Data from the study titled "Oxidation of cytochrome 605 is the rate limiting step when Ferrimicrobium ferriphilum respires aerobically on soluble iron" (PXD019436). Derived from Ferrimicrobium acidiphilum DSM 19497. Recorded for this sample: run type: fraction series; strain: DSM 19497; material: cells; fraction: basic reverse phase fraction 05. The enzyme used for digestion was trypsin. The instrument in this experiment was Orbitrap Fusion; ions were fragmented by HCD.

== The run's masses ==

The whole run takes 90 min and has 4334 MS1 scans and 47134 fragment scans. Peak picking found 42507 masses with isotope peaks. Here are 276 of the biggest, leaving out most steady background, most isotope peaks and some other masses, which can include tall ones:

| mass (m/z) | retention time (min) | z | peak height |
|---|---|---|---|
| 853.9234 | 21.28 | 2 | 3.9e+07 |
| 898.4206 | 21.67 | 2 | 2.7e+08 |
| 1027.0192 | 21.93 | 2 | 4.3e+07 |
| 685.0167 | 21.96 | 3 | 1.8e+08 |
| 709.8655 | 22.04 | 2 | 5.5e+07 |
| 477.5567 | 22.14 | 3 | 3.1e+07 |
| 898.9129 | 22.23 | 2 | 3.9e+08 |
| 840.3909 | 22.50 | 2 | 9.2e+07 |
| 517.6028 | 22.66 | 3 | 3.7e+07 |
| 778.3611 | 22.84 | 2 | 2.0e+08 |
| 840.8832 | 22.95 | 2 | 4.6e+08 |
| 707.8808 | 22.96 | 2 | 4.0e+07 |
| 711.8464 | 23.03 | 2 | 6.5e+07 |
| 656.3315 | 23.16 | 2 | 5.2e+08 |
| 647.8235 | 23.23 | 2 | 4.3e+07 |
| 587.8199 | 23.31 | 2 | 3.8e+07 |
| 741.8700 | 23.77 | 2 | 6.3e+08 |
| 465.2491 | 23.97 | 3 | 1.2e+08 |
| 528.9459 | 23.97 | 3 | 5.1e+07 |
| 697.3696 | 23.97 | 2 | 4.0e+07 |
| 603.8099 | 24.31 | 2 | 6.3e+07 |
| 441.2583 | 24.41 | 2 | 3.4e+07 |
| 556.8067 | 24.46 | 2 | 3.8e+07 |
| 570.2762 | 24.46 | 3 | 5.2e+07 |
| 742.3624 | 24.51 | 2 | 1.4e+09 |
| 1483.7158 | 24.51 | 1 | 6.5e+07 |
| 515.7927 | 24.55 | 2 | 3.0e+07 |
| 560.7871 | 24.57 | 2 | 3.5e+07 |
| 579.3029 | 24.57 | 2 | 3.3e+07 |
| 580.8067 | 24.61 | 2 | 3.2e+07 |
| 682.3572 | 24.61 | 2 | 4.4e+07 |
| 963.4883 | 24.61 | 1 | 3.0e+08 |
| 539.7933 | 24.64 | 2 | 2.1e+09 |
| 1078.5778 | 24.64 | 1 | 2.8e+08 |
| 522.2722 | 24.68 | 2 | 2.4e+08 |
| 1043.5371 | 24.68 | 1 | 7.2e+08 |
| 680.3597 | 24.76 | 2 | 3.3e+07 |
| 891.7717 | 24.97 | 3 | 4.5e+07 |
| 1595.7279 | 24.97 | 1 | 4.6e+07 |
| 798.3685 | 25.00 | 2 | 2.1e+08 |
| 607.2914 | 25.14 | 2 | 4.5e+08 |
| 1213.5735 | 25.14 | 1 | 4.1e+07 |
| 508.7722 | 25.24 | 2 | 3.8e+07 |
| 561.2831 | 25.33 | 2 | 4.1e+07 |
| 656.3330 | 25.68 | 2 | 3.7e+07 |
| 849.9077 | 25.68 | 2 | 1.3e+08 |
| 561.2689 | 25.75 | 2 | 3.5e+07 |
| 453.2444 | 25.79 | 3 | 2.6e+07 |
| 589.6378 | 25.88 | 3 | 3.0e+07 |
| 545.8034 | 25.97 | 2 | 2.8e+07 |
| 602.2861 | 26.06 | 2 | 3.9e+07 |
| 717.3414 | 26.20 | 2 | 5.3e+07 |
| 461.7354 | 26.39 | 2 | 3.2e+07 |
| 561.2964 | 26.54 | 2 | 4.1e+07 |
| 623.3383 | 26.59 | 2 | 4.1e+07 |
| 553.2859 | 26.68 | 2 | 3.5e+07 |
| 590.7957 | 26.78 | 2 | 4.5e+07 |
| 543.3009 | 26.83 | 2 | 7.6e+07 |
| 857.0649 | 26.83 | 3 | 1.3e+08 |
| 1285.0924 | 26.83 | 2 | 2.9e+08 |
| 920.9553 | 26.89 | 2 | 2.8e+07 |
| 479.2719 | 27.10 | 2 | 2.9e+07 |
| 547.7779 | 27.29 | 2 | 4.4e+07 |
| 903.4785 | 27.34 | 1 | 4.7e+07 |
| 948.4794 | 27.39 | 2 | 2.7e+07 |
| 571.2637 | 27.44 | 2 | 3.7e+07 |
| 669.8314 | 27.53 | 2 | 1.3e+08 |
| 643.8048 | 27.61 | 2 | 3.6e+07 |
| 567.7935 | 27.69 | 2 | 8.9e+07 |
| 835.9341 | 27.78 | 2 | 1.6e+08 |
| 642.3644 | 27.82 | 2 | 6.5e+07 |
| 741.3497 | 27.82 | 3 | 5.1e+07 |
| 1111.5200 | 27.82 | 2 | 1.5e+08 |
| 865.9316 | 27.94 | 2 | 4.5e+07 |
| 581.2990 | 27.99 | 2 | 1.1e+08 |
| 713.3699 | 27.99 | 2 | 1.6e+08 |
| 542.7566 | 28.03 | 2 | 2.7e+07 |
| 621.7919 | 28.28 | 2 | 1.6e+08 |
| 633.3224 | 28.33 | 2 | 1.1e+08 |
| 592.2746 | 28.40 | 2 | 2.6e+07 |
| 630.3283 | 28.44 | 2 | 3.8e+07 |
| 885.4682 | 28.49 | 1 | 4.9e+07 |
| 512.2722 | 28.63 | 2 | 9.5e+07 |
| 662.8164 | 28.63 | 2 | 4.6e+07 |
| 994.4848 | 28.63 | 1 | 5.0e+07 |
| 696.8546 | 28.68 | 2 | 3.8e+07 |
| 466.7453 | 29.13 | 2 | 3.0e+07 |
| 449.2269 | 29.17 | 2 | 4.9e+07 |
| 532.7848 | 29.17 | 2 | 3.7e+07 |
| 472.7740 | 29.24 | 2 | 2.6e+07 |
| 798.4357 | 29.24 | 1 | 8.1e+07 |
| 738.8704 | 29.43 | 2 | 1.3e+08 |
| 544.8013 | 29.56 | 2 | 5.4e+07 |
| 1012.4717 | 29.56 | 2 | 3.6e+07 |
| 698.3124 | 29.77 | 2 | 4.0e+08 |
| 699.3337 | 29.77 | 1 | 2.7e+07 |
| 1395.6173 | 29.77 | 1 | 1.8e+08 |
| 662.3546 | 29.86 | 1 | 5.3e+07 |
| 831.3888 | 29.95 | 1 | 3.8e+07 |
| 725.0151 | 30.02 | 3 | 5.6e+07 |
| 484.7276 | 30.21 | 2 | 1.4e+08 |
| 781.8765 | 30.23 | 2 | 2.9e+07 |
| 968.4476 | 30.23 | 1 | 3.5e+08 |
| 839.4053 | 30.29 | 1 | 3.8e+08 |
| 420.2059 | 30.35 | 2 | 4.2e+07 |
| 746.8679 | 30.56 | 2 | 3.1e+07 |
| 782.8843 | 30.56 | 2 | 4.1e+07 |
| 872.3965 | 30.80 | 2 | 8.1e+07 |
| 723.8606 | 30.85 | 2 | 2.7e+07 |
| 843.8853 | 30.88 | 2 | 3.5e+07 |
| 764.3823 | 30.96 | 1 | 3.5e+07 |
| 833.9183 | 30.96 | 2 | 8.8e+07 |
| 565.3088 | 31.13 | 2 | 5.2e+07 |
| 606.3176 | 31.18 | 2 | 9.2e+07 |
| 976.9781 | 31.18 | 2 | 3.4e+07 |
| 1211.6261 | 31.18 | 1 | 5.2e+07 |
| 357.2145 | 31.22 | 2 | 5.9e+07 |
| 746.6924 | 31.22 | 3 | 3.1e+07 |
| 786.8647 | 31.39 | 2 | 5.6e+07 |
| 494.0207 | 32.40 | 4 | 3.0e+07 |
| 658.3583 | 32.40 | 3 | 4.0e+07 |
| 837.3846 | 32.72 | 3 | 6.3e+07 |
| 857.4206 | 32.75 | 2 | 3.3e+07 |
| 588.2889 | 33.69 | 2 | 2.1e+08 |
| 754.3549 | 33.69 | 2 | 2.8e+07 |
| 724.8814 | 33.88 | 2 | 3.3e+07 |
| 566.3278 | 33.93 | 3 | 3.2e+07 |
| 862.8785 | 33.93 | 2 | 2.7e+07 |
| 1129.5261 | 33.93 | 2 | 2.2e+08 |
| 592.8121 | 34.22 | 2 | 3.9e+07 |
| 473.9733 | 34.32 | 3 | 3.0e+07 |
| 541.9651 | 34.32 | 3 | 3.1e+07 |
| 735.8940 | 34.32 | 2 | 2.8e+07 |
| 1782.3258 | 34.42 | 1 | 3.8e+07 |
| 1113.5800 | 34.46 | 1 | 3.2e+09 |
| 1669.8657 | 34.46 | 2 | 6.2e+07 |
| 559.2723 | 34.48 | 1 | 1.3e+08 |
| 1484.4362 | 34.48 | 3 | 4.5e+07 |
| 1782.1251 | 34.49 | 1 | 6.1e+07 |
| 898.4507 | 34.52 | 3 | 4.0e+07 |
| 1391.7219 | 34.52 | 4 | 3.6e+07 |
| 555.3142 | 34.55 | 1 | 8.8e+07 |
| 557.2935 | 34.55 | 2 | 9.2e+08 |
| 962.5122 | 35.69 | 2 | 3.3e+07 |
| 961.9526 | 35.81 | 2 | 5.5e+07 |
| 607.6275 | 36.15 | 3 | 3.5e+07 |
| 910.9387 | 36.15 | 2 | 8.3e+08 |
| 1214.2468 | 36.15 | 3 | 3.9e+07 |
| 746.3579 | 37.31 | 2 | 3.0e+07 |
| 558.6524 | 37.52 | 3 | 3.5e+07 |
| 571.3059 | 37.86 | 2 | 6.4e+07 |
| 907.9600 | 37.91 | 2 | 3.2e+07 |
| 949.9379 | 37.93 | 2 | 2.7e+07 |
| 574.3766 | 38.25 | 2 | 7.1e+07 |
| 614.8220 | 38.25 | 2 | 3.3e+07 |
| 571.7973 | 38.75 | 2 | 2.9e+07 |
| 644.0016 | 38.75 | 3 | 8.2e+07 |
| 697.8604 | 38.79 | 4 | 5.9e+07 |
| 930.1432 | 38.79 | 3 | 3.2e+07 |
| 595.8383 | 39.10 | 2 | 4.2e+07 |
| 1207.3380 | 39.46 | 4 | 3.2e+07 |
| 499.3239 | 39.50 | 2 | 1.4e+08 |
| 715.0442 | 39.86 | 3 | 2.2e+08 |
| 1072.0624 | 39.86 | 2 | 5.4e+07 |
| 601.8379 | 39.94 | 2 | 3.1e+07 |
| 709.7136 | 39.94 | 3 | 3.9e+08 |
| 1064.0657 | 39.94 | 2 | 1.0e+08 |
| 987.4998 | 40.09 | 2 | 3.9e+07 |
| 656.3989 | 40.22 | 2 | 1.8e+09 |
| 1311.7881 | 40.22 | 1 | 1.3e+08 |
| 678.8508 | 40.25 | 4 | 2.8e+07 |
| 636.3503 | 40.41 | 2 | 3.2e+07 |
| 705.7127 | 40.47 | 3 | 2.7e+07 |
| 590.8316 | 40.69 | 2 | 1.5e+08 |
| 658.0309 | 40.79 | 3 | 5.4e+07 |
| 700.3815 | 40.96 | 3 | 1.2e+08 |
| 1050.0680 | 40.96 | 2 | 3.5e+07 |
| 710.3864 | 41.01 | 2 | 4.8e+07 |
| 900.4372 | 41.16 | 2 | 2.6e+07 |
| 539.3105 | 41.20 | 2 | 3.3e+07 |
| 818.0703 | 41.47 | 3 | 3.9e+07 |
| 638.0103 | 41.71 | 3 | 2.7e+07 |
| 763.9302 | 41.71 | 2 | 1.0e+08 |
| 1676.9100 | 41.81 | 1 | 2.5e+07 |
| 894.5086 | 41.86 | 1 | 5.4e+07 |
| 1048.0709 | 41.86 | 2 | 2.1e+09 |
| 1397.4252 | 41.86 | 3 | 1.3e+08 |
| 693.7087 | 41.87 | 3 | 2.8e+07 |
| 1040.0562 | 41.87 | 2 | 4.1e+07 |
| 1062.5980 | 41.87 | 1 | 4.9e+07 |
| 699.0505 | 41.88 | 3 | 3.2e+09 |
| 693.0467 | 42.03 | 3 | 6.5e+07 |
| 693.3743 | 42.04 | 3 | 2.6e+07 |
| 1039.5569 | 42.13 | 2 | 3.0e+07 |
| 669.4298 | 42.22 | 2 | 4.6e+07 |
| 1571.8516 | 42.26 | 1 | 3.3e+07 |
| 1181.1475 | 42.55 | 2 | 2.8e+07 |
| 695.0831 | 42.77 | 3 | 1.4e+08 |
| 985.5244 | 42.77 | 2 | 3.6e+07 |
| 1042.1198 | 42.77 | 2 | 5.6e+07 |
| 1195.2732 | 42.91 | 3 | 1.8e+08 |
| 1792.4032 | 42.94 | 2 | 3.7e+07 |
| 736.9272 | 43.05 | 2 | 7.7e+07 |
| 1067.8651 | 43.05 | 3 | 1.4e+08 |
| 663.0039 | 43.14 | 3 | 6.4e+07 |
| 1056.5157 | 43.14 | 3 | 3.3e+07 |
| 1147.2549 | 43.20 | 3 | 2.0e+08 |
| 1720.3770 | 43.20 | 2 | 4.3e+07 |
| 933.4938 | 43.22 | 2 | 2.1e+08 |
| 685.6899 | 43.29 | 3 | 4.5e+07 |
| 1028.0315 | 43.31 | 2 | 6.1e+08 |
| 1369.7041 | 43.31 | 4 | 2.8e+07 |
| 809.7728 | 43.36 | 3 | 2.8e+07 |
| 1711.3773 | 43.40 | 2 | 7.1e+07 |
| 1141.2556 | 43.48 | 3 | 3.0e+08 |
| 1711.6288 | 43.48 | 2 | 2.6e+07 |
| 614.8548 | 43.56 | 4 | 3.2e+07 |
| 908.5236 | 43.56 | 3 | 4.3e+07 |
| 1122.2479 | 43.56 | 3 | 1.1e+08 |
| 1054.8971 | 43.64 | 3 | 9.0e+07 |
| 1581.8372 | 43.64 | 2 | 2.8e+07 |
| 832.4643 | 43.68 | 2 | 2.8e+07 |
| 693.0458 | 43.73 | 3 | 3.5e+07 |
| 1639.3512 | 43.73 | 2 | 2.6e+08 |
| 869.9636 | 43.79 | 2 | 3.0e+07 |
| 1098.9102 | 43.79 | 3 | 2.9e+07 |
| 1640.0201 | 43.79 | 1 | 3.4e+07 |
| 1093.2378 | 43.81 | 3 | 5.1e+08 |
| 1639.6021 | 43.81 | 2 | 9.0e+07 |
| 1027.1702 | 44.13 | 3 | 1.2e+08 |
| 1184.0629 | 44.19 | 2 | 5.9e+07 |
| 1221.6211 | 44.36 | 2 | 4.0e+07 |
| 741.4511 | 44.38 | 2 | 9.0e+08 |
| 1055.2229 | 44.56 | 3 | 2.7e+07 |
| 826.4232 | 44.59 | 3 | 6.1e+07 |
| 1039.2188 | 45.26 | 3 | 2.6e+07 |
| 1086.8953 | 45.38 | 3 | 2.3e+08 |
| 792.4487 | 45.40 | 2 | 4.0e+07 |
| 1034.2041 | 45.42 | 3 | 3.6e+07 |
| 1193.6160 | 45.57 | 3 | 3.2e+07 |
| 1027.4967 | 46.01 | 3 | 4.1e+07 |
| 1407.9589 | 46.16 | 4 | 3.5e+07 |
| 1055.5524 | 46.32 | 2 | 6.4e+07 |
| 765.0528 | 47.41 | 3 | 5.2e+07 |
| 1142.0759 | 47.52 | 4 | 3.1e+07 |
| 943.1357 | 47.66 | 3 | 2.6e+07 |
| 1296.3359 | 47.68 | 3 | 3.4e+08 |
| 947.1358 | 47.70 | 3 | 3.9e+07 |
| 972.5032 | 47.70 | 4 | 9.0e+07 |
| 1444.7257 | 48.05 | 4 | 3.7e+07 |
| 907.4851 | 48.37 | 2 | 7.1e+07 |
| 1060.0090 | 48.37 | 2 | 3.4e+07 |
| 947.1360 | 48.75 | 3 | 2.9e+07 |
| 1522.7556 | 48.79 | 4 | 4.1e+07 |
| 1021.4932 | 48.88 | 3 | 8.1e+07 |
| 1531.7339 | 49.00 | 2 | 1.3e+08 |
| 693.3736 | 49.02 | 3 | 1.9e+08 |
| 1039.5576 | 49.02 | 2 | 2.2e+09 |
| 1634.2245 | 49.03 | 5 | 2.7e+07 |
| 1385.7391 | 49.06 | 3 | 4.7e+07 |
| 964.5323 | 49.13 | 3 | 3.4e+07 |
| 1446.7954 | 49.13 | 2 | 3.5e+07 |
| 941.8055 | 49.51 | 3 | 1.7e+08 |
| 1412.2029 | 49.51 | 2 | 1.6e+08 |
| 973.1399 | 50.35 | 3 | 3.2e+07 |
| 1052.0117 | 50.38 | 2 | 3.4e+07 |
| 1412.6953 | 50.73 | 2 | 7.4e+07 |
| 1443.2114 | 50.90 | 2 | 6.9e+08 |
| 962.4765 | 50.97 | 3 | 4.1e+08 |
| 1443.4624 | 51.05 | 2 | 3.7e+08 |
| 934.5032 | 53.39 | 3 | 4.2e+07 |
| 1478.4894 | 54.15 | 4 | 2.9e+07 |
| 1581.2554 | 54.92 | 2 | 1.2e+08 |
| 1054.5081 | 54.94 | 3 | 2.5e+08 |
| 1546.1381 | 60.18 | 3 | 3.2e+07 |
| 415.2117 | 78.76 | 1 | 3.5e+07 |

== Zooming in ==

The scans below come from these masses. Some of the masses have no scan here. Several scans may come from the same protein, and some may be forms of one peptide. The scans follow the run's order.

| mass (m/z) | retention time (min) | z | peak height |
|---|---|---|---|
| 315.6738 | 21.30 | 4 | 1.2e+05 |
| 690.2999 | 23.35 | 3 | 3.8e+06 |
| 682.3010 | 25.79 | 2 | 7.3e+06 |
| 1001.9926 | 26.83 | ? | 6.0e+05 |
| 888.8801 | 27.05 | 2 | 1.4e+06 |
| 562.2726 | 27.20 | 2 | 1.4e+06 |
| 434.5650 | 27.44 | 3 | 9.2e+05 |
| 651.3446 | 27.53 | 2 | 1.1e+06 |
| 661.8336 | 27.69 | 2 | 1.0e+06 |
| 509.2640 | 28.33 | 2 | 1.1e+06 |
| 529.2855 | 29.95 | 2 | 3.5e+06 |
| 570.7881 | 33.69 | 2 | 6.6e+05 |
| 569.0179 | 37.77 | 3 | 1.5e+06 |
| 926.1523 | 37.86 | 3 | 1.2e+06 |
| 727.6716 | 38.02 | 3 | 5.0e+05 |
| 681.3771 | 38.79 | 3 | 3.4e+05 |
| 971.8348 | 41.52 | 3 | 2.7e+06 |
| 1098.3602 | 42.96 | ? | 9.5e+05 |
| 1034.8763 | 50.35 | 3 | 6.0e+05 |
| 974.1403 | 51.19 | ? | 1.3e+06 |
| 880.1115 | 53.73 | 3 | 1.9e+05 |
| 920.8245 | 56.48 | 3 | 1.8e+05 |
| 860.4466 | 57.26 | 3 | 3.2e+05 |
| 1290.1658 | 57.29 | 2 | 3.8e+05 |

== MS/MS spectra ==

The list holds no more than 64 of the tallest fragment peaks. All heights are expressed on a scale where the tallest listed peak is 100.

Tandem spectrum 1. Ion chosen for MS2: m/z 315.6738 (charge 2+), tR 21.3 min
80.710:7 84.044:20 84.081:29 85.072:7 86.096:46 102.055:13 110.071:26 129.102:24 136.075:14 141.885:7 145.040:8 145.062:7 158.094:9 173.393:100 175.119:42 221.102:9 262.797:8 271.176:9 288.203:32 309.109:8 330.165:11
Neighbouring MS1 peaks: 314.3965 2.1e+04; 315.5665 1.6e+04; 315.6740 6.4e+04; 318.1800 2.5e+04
Assigned peaks: -
Best candidate: no peptide assigned

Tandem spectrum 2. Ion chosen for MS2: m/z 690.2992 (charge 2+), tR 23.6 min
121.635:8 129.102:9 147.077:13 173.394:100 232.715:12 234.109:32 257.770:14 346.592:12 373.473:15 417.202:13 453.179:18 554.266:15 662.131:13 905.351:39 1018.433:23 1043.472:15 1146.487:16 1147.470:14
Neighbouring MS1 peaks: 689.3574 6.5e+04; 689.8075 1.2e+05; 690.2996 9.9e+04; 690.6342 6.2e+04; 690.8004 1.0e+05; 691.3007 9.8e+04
Assigned peaks: 147.077 y1; 234.109 y2; 453.179 b7(2+); 905.351 b7; 1018.433 b8; 1146.487 b9
Best candidate: M[Oxidation]SFHEEQLQSQ [80%]
From: Heme A synthase (ctaA1, A0A0D8FYV8), if the peptide is right

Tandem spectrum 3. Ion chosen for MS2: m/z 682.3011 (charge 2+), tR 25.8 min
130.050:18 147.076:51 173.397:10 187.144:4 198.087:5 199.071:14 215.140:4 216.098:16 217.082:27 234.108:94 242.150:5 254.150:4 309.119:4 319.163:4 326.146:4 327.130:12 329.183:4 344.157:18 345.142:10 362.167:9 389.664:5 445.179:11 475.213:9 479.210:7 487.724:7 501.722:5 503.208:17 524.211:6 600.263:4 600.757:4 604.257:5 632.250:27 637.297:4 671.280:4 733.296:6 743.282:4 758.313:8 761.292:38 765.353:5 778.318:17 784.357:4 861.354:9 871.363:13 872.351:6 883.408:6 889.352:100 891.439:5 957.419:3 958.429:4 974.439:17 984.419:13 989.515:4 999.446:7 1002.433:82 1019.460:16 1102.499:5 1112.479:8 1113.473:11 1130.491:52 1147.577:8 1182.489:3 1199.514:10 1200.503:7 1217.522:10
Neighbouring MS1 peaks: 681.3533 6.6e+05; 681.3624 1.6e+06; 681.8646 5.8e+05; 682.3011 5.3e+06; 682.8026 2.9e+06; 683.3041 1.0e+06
Assigned peaks: 130.050 y1-17; 147.076 y1; 216.098 y2-18; 217.082 y2-17; 234.108 y2; 242.150 internal QL; 329.183 internal LQS; 344.157 y3-18; 345.142 y3-17; 362.167 y3; 445.179 b7(2+); 475.213 a4; 501.722 b8(2+); 503.208 b4; 524.211 internal HEEQ; 600.263 b10-18(2+); 600.757 b10-17(2+); 604.257 a5; 632.250 b5; 733.296 a6; 743.282 b6-18; 761.292 b6; 861.354 a7; 889.352 b7; 974.439 a8; 984.419 b8-18; 1002.433 b8; 1102.499 a9; 1112.479 b9-18; 1113.473 b9-17; 1130.491 b9; 1199.514 b10-18; 1200.503 b10-17; 1217.522 b10
Best candidate: MSFHEEQLQSQ [99%]
From: Heme A synthase (ctaA1, A0A0D8FYV8)

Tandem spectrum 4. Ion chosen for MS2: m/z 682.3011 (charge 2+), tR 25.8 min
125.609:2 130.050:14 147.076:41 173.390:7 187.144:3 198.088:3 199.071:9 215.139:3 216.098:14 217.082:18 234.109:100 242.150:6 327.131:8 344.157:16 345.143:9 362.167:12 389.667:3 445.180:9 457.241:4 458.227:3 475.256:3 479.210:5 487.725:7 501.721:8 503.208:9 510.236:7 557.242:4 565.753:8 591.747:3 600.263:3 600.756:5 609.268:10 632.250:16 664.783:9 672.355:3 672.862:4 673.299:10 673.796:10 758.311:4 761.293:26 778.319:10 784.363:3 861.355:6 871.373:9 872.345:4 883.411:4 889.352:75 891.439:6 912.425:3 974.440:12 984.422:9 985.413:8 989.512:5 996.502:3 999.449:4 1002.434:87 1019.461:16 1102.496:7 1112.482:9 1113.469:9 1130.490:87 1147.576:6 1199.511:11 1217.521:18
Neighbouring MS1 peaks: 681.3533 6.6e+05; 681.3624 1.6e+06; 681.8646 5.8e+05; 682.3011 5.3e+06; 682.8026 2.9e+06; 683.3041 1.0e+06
Same precursor as scan 3 and at about the same time. Recurring here: scan 3's b7(2+), b8, b8(2+), b9, b10, y1, y2 and y3.
Assigned peaks: 130.050 y1-17; 147.076 y1; 216.098 y2-18; 217.082 y2-17; 234.109 y2; 242.150 internal QL; 344.157 y3-18; 345.143 y3-17; 362.167 y3; 445.180 b7(2+); 457.241 y4-18; 458.227 y4-17; 475.256 y4; 501.721 b8(2+); 503.208 b4; 557.242 b9-17(2+); 565.753 b9(2+); 600.263 b10-18(2+); 600.756 b10-17(2+); 609.268 b10(2+); 632.250 b5; 673.299 prec-18(2+); 673.796 prec-18(2+) isotope; 761.293 b6; 861.355 a7; 889.352 b7; 974.440 a8; 984.422 b8-18; 985.413 b8-17; 1002.434 b8; 1102.496 a9; 1112.482 b9-18; 1113.469 b9-17; 1130.490 b9; 1199.511 b10-18; 1217.521 b10
Best candidate: MSFHEEQLQSQ [99%]
From: Heme A synthase (ctaA1, A0A0D8FYV8)

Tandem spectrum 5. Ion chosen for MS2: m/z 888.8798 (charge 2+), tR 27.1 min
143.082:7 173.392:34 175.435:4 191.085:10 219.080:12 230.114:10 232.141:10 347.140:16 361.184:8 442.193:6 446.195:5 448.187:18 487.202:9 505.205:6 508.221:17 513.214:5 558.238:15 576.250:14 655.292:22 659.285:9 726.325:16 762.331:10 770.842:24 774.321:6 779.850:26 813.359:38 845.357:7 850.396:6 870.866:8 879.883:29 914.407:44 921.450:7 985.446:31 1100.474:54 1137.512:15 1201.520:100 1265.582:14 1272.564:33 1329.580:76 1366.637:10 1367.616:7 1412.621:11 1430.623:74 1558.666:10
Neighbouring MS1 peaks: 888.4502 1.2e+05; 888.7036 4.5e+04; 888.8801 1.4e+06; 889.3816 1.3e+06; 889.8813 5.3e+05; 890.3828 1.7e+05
Assigned peaks: 191.085 a2; 219.080 b2; 230.114 internal QT; 232.141 y2; 347.140 b3; 361.184 y3; 448.187 b4; 487.202 b5-18; 505.205 b5; 508.221 y4; 558.238 b6-18; 576.250 b6; 655.292 y5; 659.285 b7-18; 726.325 y6; 770.842 y15-18(2+); 774.321 b8-18; 779.850 y15(2+); 813.359 y7; 845.357 y16(2+); 879.883 prec-18(2+); 914.407 y8; 921.450 y9-64; 985.446 y9; 1100.474 y10; 1201.520 y11; 1265.582 y13-64; 1272.564 y12; 1329.580 y13; 1366.637 y14-64; 1412.621 y14-18; 1430.623 y14; 1558.666 y15
Best candidate: SMQTGATDATSAFM[Oxidation]EGR [99%]
From: SCP-2 sterol transfer family protein (FEAC_01520, A0A0D8FY64)

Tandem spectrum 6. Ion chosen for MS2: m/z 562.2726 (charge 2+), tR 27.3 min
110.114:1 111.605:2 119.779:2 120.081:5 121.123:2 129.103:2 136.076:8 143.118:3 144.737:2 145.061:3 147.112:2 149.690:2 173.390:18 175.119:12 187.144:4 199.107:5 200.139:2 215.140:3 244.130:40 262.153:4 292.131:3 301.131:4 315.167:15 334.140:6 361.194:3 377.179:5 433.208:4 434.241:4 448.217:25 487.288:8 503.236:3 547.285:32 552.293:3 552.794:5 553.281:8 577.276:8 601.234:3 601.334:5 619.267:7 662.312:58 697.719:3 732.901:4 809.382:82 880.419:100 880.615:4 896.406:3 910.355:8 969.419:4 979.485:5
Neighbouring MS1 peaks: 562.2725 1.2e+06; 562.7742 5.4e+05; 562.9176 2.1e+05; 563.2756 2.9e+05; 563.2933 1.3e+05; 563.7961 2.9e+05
Assigned peaks: 120.081 imm F; 145.061 b2; 175.119 y1; 244.130 b3; 315.167 b4; 334.140 internal AFD; 377.179 y3; 433.208 internal VAFD; 448.217 y4; 547.285 y5; 662.312 y6; 809.382 y7; 880.419 y8; 979.485 y9
Best candidate: SGVAFDVASDR [99%]
From: Putative propionyl-CoA carboxylase beta chain 5 (accD51, A0A0D8FYL5)

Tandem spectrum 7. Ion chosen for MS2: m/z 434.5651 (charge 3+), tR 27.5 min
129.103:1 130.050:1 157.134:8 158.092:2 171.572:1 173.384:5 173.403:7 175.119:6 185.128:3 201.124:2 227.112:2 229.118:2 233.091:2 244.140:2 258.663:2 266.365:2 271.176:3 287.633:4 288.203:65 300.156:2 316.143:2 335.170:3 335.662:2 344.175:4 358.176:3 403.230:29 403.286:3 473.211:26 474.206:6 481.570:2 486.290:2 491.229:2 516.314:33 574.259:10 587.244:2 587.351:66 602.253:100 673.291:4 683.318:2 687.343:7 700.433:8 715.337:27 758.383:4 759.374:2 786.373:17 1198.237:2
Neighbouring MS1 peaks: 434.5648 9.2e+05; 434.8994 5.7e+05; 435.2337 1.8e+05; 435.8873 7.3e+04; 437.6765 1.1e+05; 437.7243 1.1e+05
Assigned peaks: 157.134 internal IA-28; 158.092 y1-17; 175.119 y1; 185.128 internal IA; 201.124 internal LD-28; 227.112 b2-17; 229.118 internal LD; 244.140 b2; 258.663 y4(2+); 271.176 y2-17; 288.203 y2; 300.156 internal ALD; 358.176 b6(2+); 403.230 y3; 473.211 b4; 516.314 y4; 574.259 a5; 587.351 y5; 602.253 b5; 687.343 a6; 700.433 y6; 715.337 b6; 758.383 a7; 786.373 b7
Best candidate: SRNDQ[Deamidated]IALDLR [98%]
From: Argininosuccinate lyase (argH, A0A0D8FQB4)

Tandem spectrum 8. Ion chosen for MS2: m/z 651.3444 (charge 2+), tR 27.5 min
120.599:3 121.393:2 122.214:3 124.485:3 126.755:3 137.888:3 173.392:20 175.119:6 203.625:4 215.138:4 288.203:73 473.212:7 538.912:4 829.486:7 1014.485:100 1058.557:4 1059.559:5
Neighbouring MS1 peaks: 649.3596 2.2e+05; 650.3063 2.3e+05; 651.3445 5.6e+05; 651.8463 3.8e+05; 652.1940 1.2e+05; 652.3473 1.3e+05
The same neutral mass as scan 7, at another charge and at about the same time. Recurring here: scan 7's b4, y1 and y2.
Assigned peaks: 175.119 y1; 288.203 y2; 473.212 b4; 829.486 y7; 1014.485 b9; 1058.557 y9; 1059.559 y9 isotope
Best candidate: SRNDQ[Deamidated]IALDLR [75%]
From: Argininosuccinate lyase (argH, A0A0D8FQB4), if the peptide is right

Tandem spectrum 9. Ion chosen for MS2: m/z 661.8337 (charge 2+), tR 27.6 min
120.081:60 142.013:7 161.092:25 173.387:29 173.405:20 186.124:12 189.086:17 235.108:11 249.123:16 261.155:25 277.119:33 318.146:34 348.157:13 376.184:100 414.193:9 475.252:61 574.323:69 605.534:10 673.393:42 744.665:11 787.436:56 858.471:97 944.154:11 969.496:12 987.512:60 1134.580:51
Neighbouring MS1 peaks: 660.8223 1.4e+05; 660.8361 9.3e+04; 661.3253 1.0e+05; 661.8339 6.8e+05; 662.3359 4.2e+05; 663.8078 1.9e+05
Assigned peaks: 120.081 imm F; 161.092 a2; 186.124 y2-18; 189.086 b2; 235.108 internal SF; 249.123 internal FE-28; 261.155 y3; 277.119 internal FE; 318.146 b3-18; 348.157 internal FEA; 376.184 y4; 475.252 y5; 574.323 y6; 673.393 y7; 787.436 y8; 858.471 y9; 969.496 y10-18; 987.512 y10; 1134.580 y11
Best candidate: TSFEANVVVN[Deamidated]GGK [99%]
From: Cytochrome c-type biogenesis protein CcmF (ccmF, A0A0D8FSX0)

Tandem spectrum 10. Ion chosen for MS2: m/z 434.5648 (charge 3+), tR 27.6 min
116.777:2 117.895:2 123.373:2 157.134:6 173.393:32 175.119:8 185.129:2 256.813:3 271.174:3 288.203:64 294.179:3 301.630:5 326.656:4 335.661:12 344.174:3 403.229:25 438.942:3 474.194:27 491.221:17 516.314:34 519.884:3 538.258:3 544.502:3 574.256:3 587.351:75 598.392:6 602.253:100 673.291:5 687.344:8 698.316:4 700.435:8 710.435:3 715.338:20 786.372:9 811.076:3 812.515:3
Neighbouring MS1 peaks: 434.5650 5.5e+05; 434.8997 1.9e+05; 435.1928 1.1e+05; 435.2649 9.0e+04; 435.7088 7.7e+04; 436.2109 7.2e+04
Same precursor as scan 7 and at about the same time. A modification may sit on another residue here, which would move the fragments between the two sites. The peaks in common include scan 7's b6, b7, y1, y2, y3, y4, y5 and y6.
Assigned peaks: 157.134 internal IA-28; 175.119 y1; 185.129 internal IA; 271.174 y2-17; 288.203 y2; 294.179 y5(2+); 301.630 b5(2+); 403.229 y3; 474.194 b4; 516.314 y4; 574.256 a5; 587.351 y5; 602.253 b5; 687.344 a6; 698.316 b6-17; 700.435 y6; 715.338 b6; 786.372 b7
Best candidate: SRN[Deamidated]DQIALDLR [95%]
From: Argininosuccinate lyase (argH, A0A0D8FQB4)

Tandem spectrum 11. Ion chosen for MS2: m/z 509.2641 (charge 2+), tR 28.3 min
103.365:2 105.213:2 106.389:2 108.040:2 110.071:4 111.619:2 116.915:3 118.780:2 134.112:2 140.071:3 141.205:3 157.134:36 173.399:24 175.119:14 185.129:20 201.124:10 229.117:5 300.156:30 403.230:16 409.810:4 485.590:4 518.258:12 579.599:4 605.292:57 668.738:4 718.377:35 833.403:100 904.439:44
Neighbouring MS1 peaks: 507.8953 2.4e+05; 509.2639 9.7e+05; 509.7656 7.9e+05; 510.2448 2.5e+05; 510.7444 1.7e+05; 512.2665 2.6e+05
Assigned peaks: 157.134 a2; 175.119 y1; 185.129 b2; 201.124 internal LS; 229.117 internal DL; 300.156 b3; 403.230 y3; 518.258 y4; 605.292 y5; 718.377 y6; 833.403 y7; 904.439 y8
Best candidate: LADLSDIDR [99%]
From: Orc1-like AAA ATPase domain-containing protein (FEAC_20330, A0A0D8FSQ2)

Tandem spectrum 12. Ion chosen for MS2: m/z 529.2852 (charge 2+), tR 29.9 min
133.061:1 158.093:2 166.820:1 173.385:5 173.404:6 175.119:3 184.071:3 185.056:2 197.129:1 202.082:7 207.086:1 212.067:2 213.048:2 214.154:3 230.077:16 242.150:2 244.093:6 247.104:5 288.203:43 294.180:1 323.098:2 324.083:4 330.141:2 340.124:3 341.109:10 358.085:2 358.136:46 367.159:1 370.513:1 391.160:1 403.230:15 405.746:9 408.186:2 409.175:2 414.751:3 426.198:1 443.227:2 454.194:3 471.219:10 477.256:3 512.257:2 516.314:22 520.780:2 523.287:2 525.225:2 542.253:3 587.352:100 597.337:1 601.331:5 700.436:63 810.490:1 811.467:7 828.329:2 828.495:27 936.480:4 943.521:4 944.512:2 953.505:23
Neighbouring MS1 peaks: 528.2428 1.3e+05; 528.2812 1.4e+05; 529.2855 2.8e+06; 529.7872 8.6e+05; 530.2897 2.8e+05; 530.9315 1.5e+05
Compared with scan 10, this peptide measures about 244.12 Da lighter. Shared peaks include scan 10's y1, y2, y3, y4, y5, y5(2+) and y6. Moved by the same mass: that scan's b4 to 230.077 (b2 here), b5 to 358.136 (b3 here), b6 to 471.219 (b4 here), b7 to 542.253 (b5 here).
Assigned peaks: 158.093 y1-17; 175.119 y1; 202.082 a2; 212.067 b2-18; 213.048 b2-17; 214.154 internal QI-28; 230.077 b2; 242.150 internal QI; 244.093 internal DQ; 288.203 y2; 294.180 y5(2+); 330.141 a3; 340.124 b3-18; 341.109 b3-17; 358.136 b3; 403.230 y3; 405.746 y7-18(2+); 414.751 y7(2+); 443.227 a4; 454.194 b4-17; 471.219 b4; 516.314 y4; 525.225 b5-17; 542.253 b5; 587.352 y5; 700.436 y6; 810.490 y7-18; 811.467 y7-17; 828.495 y7; 943.521 y8
Best candidate: NDQIALDLR [99%]
From: Argininosuccinate lyase (argH, A0A0D8FQB4)

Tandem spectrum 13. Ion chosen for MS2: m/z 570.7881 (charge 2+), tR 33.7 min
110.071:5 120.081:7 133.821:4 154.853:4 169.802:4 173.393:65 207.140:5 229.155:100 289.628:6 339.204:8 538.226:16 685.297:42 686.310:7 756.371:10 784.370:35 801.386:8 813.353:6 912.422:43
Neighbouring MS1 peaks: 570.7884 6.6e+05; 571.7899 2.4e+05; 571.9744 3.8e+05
Assigned peaks: 110.071 imm H; 120.081 imm F; 229.155 y2; 339.204 y3-18; 538.226 b5; 685.297 b6; 756.371 a7; 784.370 b7; 912.422 b8
Best candidate: HGEVDFVQPL [90%]
From: Orc1-like AAA ATPase domain-containing protein (FEAC_20330, A0A0D8FSQ2)

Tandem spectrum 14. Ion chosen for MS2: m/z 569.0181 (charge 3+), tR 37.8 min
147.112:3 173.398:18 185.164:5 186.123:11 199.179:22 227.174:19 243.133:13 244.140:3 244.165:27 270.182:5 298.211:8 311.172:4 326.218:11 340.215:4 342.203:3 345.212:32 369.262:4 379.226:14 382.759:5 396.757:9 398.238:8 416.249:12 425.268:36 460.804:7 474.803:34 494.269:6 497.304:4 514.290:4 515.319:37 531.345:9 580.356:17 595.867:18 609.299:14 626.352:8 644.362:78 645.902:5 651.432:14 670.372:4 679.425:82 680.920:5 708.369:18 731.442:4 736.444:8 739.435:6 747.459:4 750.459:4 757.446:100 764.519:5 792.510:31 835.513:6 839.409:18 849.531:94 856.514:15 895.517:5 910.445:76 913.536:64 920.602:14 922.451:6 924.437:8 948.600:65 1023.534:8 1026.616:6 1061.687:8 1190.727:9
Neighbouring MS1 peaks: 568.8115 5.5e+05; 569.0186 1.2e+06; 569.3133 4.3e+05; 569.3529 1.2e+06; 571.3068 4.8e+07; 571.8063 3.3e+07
Assigned peaks: 147.112 y1; 185.164 a2; 243.133 internal LE; 244.165 y2; 270.182 internal GVL; 311.172 internal PGGV; 340.215 b7(2+); 342.203 internal VLE; 345.212 y3; 369.262 b3; 379.226 y7(2+); 396.757 b8(2+); 398.238 y4-18; 416.249 y4; 425.268 b9(2+); 474.803 b10(2+); 497.304 y5-18; 515.319 y5; 531.345 b11(2+); 580.356 b6; 595.867 b12(2+); 626.352 y6-18; 644.362 y6; 651.432 a7; 679.425 b7; 680.920 b14(2+); 731.442 b15(2+); 739.435 y7-18; 757.446 y7; 764.519 a8; 792.510 b8; 849.531 b9; 856.514 y8; 895.517 y9-18; 913.536 y9; 920.602 a10; 948.600 b10; 1026.616 y10; 1061.687 b11; 1190.727 b12
Best candidate: VLRPGGVLGVLEVATPK [99%]
From: Demethylmenaquinone methyltransferase (ubiE3, A0A0D8FV91)
Apparently also in the isolation window: ILAMVDAFTR/2 at m/z 568.81, with 227.174 b2; 298.211 b3; 494.269 y4; 609.299 y5; 708.369 y6; 839.409 y7; 910.445 y8; 1023.534 y9

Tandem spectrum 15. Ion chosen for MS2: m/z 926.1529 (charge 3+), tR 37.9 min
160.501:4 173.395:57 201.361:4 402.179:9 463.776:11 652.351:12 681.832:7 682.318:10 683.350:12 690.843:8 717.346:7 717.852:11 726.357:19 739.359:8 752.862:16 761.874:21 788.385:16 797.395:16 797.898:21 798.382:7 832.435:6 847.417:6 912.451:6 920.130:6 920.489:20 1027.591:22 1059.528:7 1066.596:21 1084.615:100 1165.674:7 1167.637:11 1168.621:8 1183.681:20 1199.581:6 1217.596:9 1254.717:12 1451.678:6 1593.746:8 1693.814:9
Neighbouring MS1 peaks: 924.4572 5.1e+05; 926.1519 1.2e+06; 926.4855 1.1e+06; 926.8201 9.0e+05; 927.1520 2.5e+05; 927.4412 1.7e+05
Assigned peaks: 402.179 b3; 463.776 y9(2+); 681.832 b12-18(2+); 682.318 b12-17(2+); 683.350 b6; 690.843 b12(2+); 717.346 b13-18(2+); 717.852 b13-17(2+); 726.357 b13(2+); 752.862 b14-18(2+); 761.874 b14(2+); 788.385 b15-18(2+); 797.395 b15(2+); 797.898 b15(2+) isotope; 912.451 b8; 920.489 prec-17(3+); 1027.591 y10; 1059.528 b9; 1066.596 y11-18; 1084.615 y11; 1165.674 y12-18; 1183.681 y12; 1199.581 b11-18; 1217.596 b11; 1254.717 y13; 1451.678 b13
Best candidate: TYHPAITQFGTYAAAVGTPAVNVGLTR [90%]
From: Cytochrome c-type biogenesis protein CcmF (ccmF, A0A0D8FSX0)

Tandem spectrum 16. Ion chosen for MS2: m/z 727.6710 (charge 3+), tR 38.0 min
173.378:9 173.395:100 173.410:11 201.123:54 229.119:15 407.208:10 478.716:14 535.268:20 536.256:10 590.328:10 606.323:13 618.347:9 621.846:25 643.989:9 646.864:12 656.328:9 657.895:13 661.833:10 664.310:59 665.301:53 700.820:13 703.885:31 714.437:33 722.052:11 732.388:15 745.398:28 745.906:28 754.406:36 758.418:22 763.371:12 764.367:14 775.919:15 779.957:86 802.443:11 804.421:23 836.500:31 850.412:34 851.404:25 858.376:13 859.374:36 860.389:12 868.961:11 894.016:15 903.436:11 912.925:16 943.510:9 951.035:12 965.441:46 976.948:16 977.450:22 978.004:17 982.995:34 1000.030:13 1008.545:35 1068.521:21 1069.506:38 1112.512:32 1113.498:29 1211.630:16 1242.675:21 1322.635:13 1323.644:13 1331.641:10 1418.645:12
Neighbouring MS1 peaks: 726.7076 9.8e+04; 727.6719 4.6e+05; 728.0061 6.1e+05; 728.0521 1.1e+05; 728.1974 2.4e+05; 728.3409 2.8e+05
Assigned peaks: 201.123 a2; 229.119 b2; 407.208 y3; 478.716 b8(2+); 535.268 y4; 661.833 y11(2+); 664.310 y5; 700.820 b12-18(2+); 763.371 y6; 850.412 y7; 859.374 b7; 903.436 y15-18(2+); 965.441 y8; 976.948 y16(2+); 977.450 y16(2+) isotope; 1069.506 b9; 1112.512 y9; 1322.635 y11; 1323.644 y11 isotope; 1418.645 b12
Best candidate: DLQ[Deamidated]EDKEPLFDSVEQMTR [50%]
From: Argininosuccinate lyase (argH, A0A0D8FQB4), if the peptide is right

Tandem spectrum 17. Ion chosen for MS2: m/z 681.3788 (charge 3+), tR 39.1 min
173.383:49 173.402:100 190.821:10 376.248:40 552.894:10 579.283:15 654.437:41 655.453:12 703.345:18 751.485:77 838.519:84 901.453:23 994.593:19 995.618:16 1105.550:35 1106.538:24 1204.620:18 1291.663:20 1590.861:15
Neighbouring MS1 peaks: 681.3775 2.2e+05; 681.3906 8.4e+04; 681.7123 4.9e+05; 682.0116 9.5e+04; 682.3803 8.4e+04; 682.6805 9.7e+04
Assigned peaks: 376.248 y7(2+); 654.437 y6; 703.345 b6; 751.485 y7; 838.519 y8; 901.453 b8; 994.593 y10; 1105.550 b10; 1204.620 b11; 1291.663 b12
Best candidate: TRNPFSPTFGVSPPLLVGR [90%]
From: Orc1-like AAA ATPase domain-containing protein (FEAC_20330, A0A0D8FSQ2)

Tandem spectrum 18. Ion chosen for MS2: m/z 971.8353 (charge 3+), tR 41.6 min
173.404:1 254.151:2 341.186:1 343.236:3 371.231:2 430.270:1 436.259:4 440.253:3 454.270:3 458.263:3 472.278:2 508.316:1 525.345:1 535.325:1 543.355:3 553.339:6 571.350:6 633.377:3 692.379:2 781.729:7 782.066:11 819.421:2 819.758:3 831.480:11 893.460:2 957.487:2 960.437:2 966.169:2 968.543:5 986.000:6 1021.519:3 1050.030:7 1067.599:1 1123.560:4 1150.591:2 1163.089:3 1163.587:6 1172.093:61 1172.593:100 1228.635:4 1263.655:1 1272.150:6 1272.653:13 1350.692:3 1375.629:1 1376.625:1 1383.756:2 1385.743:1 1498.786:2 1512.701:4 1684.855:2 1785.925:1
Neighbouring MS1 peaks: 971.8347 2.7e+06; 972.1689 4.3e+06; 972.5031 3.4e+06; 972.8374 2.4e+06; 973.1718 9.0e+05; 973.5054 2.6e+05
Assigned peaks: 254.151 b3-18; 343.236 a4; 371.231 b4; 430.270 a5; 440.253 b5-18; 458.263 b5; 543.355 a6; 553.339 b6-18; 571.350 b6; 633.377 y5; 692.379 y12(2+); 831.480 y7; 893.460 y15(2+); 957.487 y17(2+); 966.169 prec-17(3+); 968.543 y8; 986.000 y18(2+); 1021.519 y19(2+); 1050.030 y20(2+); 1067.599 y9; 1123.560 y21(2+); 1163.089 y22-18(2+); 1163.587 y22-17(2+); 1172.093 y22(2+); 1172.593 y22(2+) isotope; 1228.635 y23(2+); 1272.150 y24(2+); 1272.653 y24(2+) isotope; 1383.756 y12; 1498.786 y13; 1684.855 y14; 1785.925 y15
Best candidate: LTGVSLPFGAGGATWDTTNVHPTPLTFR [99%]
From: Orc1-like AAA ATPase domain-containing protein (FEAC_20330, A0A0D8FSQ2)

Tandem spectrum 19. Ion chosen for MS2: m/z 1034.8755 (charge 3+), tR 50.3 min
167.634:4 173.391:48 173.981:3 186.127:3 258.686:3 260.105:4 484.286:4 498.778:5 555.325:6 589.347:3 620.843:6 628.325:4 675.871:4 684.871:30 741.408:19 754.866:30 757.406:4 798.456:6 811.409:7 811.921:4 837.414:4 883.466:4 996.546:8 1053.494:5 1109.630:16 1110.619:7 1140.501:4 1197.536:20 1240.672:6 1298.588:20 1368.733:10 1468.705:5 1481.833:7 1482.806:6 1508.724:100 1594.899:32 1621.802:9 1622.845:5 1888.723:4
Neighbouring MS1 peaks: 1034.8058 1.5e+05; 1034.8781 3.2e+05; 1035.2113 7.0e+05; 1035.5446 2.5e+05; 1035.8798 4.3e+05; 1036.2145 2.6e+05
Assigned peaks: 260.105 internal MQ; 484.286 b4; 498.778 b9(2+); 555.325 b10(2+); 620.843 b11(2+); 675.871 b12-18(2+); 684.871 b12(2+); 741.408 b13(2+); 754.866 y13(2+); 811.409 y14(2+); 837.414 y6; 883.466 b8; 996.546 b9; 1053.494 y8; 1109.630 b10; 1140.501 y9; 1197.536 y10; 1240.672 b11; 1298.588 y11; 1368.733 b12; 1481.833 b13; 1508.724 y13; 1594.899 b14; 1621.802 y14
Best candidate: LRVDGNLDLLMQLLPITGSSEYQELER [99%]
From: SCP-2 sterol transfer family protein (FEAC_01520, A0A0D8FY64)

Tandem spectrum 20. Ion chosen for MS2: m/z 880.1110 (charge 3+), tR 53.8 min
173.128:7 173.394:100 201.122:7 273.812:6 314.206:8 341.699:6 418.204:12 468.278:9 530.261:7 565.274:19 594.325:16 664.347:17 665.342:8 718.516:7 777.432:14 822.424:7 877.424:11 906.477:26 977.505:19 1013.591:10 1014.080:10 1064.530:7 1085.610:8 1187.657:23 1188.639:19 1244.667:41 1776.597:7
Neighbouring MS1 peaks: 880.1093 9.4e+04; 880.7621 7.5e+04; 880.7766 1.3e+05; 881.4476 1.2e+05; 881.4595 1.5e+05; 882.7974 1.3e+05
Assigned peaks: 173.128 a2; 201.122 b2; 314.206 b3; 418.204 y4; 468.278 b5-18; 565.274 y5; 594.325 y11(2+); 664.347 y6; 777.432 y7; 906.477 y8; 977.505 y9; 1187.657 y11; 1244.667 y12
Best candidate: SLITAVDSNSC[Carbamidomethyl]FVGPLAELVFGADR [90%]
From: Benzoyl-CoA-dihydrodiol lyase (boxC, A0A0D8FXP5)

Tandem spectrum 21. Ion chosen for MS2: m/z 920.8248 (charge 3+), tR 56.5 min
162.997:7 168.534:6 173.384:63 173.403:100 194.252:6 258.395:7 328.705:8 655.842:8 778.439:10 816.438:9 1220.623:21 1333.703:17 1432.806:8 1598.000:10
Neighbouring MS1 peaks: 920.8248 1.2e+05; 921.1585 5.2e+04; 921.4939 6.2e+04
Assigned peaks: 778.439 y6; 816.438 b9; 1220.623 y10; 1333.703 y11; 1432.806 y12
Best candidate: EVAFAGAGLPSAVSAVLNDNVLTFLQ[Deamidated]R [45%]; alternatively EVAFAGAGLPSAVSAVLNDN[Deamidated]VLTFLQR [5%]
The fragments leave the site open.
From: Orc1-like AAA ATPase domain-containing protein (FEAC_20330, A0A0D8FSQ2), if the peptide is right

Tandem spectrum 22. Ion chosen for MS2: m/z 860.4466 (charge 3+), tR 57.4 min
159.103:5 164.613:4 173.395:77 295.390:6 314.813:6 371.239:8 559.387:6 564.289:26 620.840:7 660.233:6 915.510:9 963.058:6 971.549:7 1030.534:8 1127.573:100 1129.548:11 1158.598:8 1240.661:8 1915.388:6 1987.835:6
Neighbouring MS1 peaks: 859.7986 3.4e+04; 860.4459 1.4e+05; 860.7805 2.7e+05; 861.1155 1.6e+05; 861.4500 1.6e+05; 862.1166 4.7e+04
Assigned peaks: 371.239 y3; 564.289 y10(2+); 620.840 y11(2+); 1030.534 y9; 1127.573 y10; 1158.598 b11-18; 1240.661 y11
Best candidate: GIEESILSFLSYLPDSTNELPVR [60%]
From: Putative propionyl-CoA carboxylase beta chain 5 (accD51, A0A0D8FYL5), if the peptide is right

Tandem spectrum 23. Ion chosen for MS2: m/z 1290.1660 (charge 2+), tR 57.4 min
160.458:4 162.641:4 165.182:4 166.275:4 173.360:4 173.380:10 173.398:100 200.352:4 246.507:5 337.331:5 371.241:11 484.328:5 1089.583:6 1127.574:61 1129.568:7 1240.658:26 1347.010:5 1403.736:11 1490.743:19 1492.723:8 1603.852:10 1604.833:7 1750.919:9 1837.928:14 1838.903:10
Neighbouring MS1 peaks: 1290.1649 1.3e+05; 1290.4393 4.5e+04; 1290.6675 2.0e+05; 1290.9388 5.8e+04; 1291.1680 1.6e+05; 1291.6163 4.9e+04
Assigned peaks: 371.241 y3; 484.328 y4; 1089.583 b10; 1127.574 y10; 1240.658 y11; 1403.736 y12; 1490.743 y13; 1603.852 y14; 1750.919 y15; 1837.928 y16
Best candidate: GIEESILSFLSYLPDSTNELPVR [90%]
From: Putative propionyl-CoA carboxylase beta chain 5 (accD51, A0A0D8FYL5)

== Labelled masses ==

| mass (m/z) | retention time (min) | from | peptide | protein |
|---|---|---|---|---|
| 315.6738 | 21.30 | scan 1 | unlabelled | - |
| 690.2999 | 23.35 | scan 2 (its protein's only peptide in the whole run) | M[Oxidation]SFHEEQLQSQ (uncertain) | ctaA1, if the peptide is right (rests on one peptide) |
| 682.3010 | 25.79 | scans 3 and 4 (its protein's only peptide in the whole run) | MSFHEEQLQSQ | ctaA1 (rests on one peptide) |
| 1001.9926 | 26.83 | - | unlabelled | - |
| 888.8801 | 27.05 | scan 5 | SMQTGATDATSAFM[Oxidation]EGR | SCP-2 sterol transfer family protein (A0A0D8FY64) |
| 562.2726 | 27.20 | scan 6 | SGVAFDVASDR | accD51 |
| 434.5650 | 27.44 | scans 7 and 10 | SRNDQ[Deamidated]IALDLR | argH |
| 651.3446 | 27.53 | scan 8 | SRNDQ[Deamidated]IALDLR (uncertain) | argH, if the peptide is right |
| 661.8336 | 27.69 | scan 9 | TSFEANVVVN[Deamidated]GGK | ccmF |
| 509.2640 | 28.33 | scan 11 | LADLSDIDR | Orc1-like AAA ATPase domain-containing protein (A0A0D8FSQ2) |
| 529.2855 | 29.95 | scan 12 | NDQIALDLR | argH |
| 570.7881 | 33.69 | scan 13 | HGEVDFVQPL | Orc1-like AAA ATPase domain-containing protein (A0A0D8FSQ2) |
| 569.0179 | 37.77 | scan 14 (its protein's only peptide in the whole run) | VLRPGGVLGVLEVATPK | ubiE3 (rests on one peptide) |
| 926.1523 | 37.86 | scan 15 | TYHPAITQFGTYAAAVGTPAVNVGLTR | ccmF |
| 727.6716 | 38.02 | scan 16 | DLQ[Deamidated]EDKEPLFDSVEQMTR (uncertain) | argH, if the peptide is right |
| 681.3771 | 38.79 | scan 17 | TRNPFSPTFGVSPPLLVGR | Orc1-like AAA ATPase domain-containing protein (A0A0D8FSQ2) |
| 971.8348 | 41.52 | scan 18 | LTGVSLPFGAGGATWDTTNVHPTPLTFR | Orc1-like AAA ATPase domain-containing protein (A0A0D8FSQ2) |
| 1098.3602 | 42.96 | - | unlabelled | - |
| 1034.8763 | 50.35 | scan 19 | LRVDGNLDLLMQLLPITGSSEYQELER | SCP-2 sterol transfer family protein (A0A0D8FY64) |
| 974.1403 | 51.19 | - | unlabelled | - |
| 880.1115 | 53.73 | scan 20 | SLITAVDSNSC[Carbamidomethyl]FVGPLAELVFGADR | boxC |
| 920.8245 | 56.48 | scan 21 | EVAFAGAGLPSAVSAVLNDNVLTFLQ[Deamidated]R (only a guess) | Orc1-like AAA ATPase domain-containing protein (A0A0D8FSQ2), if the peptide is right |
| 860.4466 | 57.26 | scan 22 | GIEESILSFLSYLPDSTNELPVR (uncertain) | accD51, if the peptide is right |
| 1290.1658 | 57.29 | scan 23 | GIEESILSFLSYLPDSTNELPVR | accD51 |

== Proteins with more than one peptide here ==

- Scans 5 and 19: 2 peptides of SCP-2 sterol transfer family protein (FEAC_01520, A0A0D8FY64). These scans cover residues 98-141 of its 154 residues.
- Scans 6 and 23: 2 peptides of Putative propionyl-CoA carboxylase beta chain 5 (accD51, A0A0D8FYL5). These scans cover residues 164-174 and 176-198 of its 448 residues. Scan 22 may belong here too.
- Scans 7, 10 and 12: 2 peptides of Argininosuccinate lyase (argH, A0A0D8FQB4). These scans cover residues 107-117 of its 466 residues. Scans 8 and 16 may belong here too.
- Scans 9 and 15: 2 peptides of Cytochrome c-type biogenesis protein CcmF (ccmF, A0A0D8FSX0). These scans cover residues 547-586 of its 656 residues.
- Scans 11, 13, 17 and 18: 4 peptides of Orc1-like AAA ATPase domain-containing protein (FEAC_20330, A0A0D8FSQ2). These scans cover residues 2-20, 104-131, 295-303 and 350-359 of its 398 residues. Scan 21 may belong here too.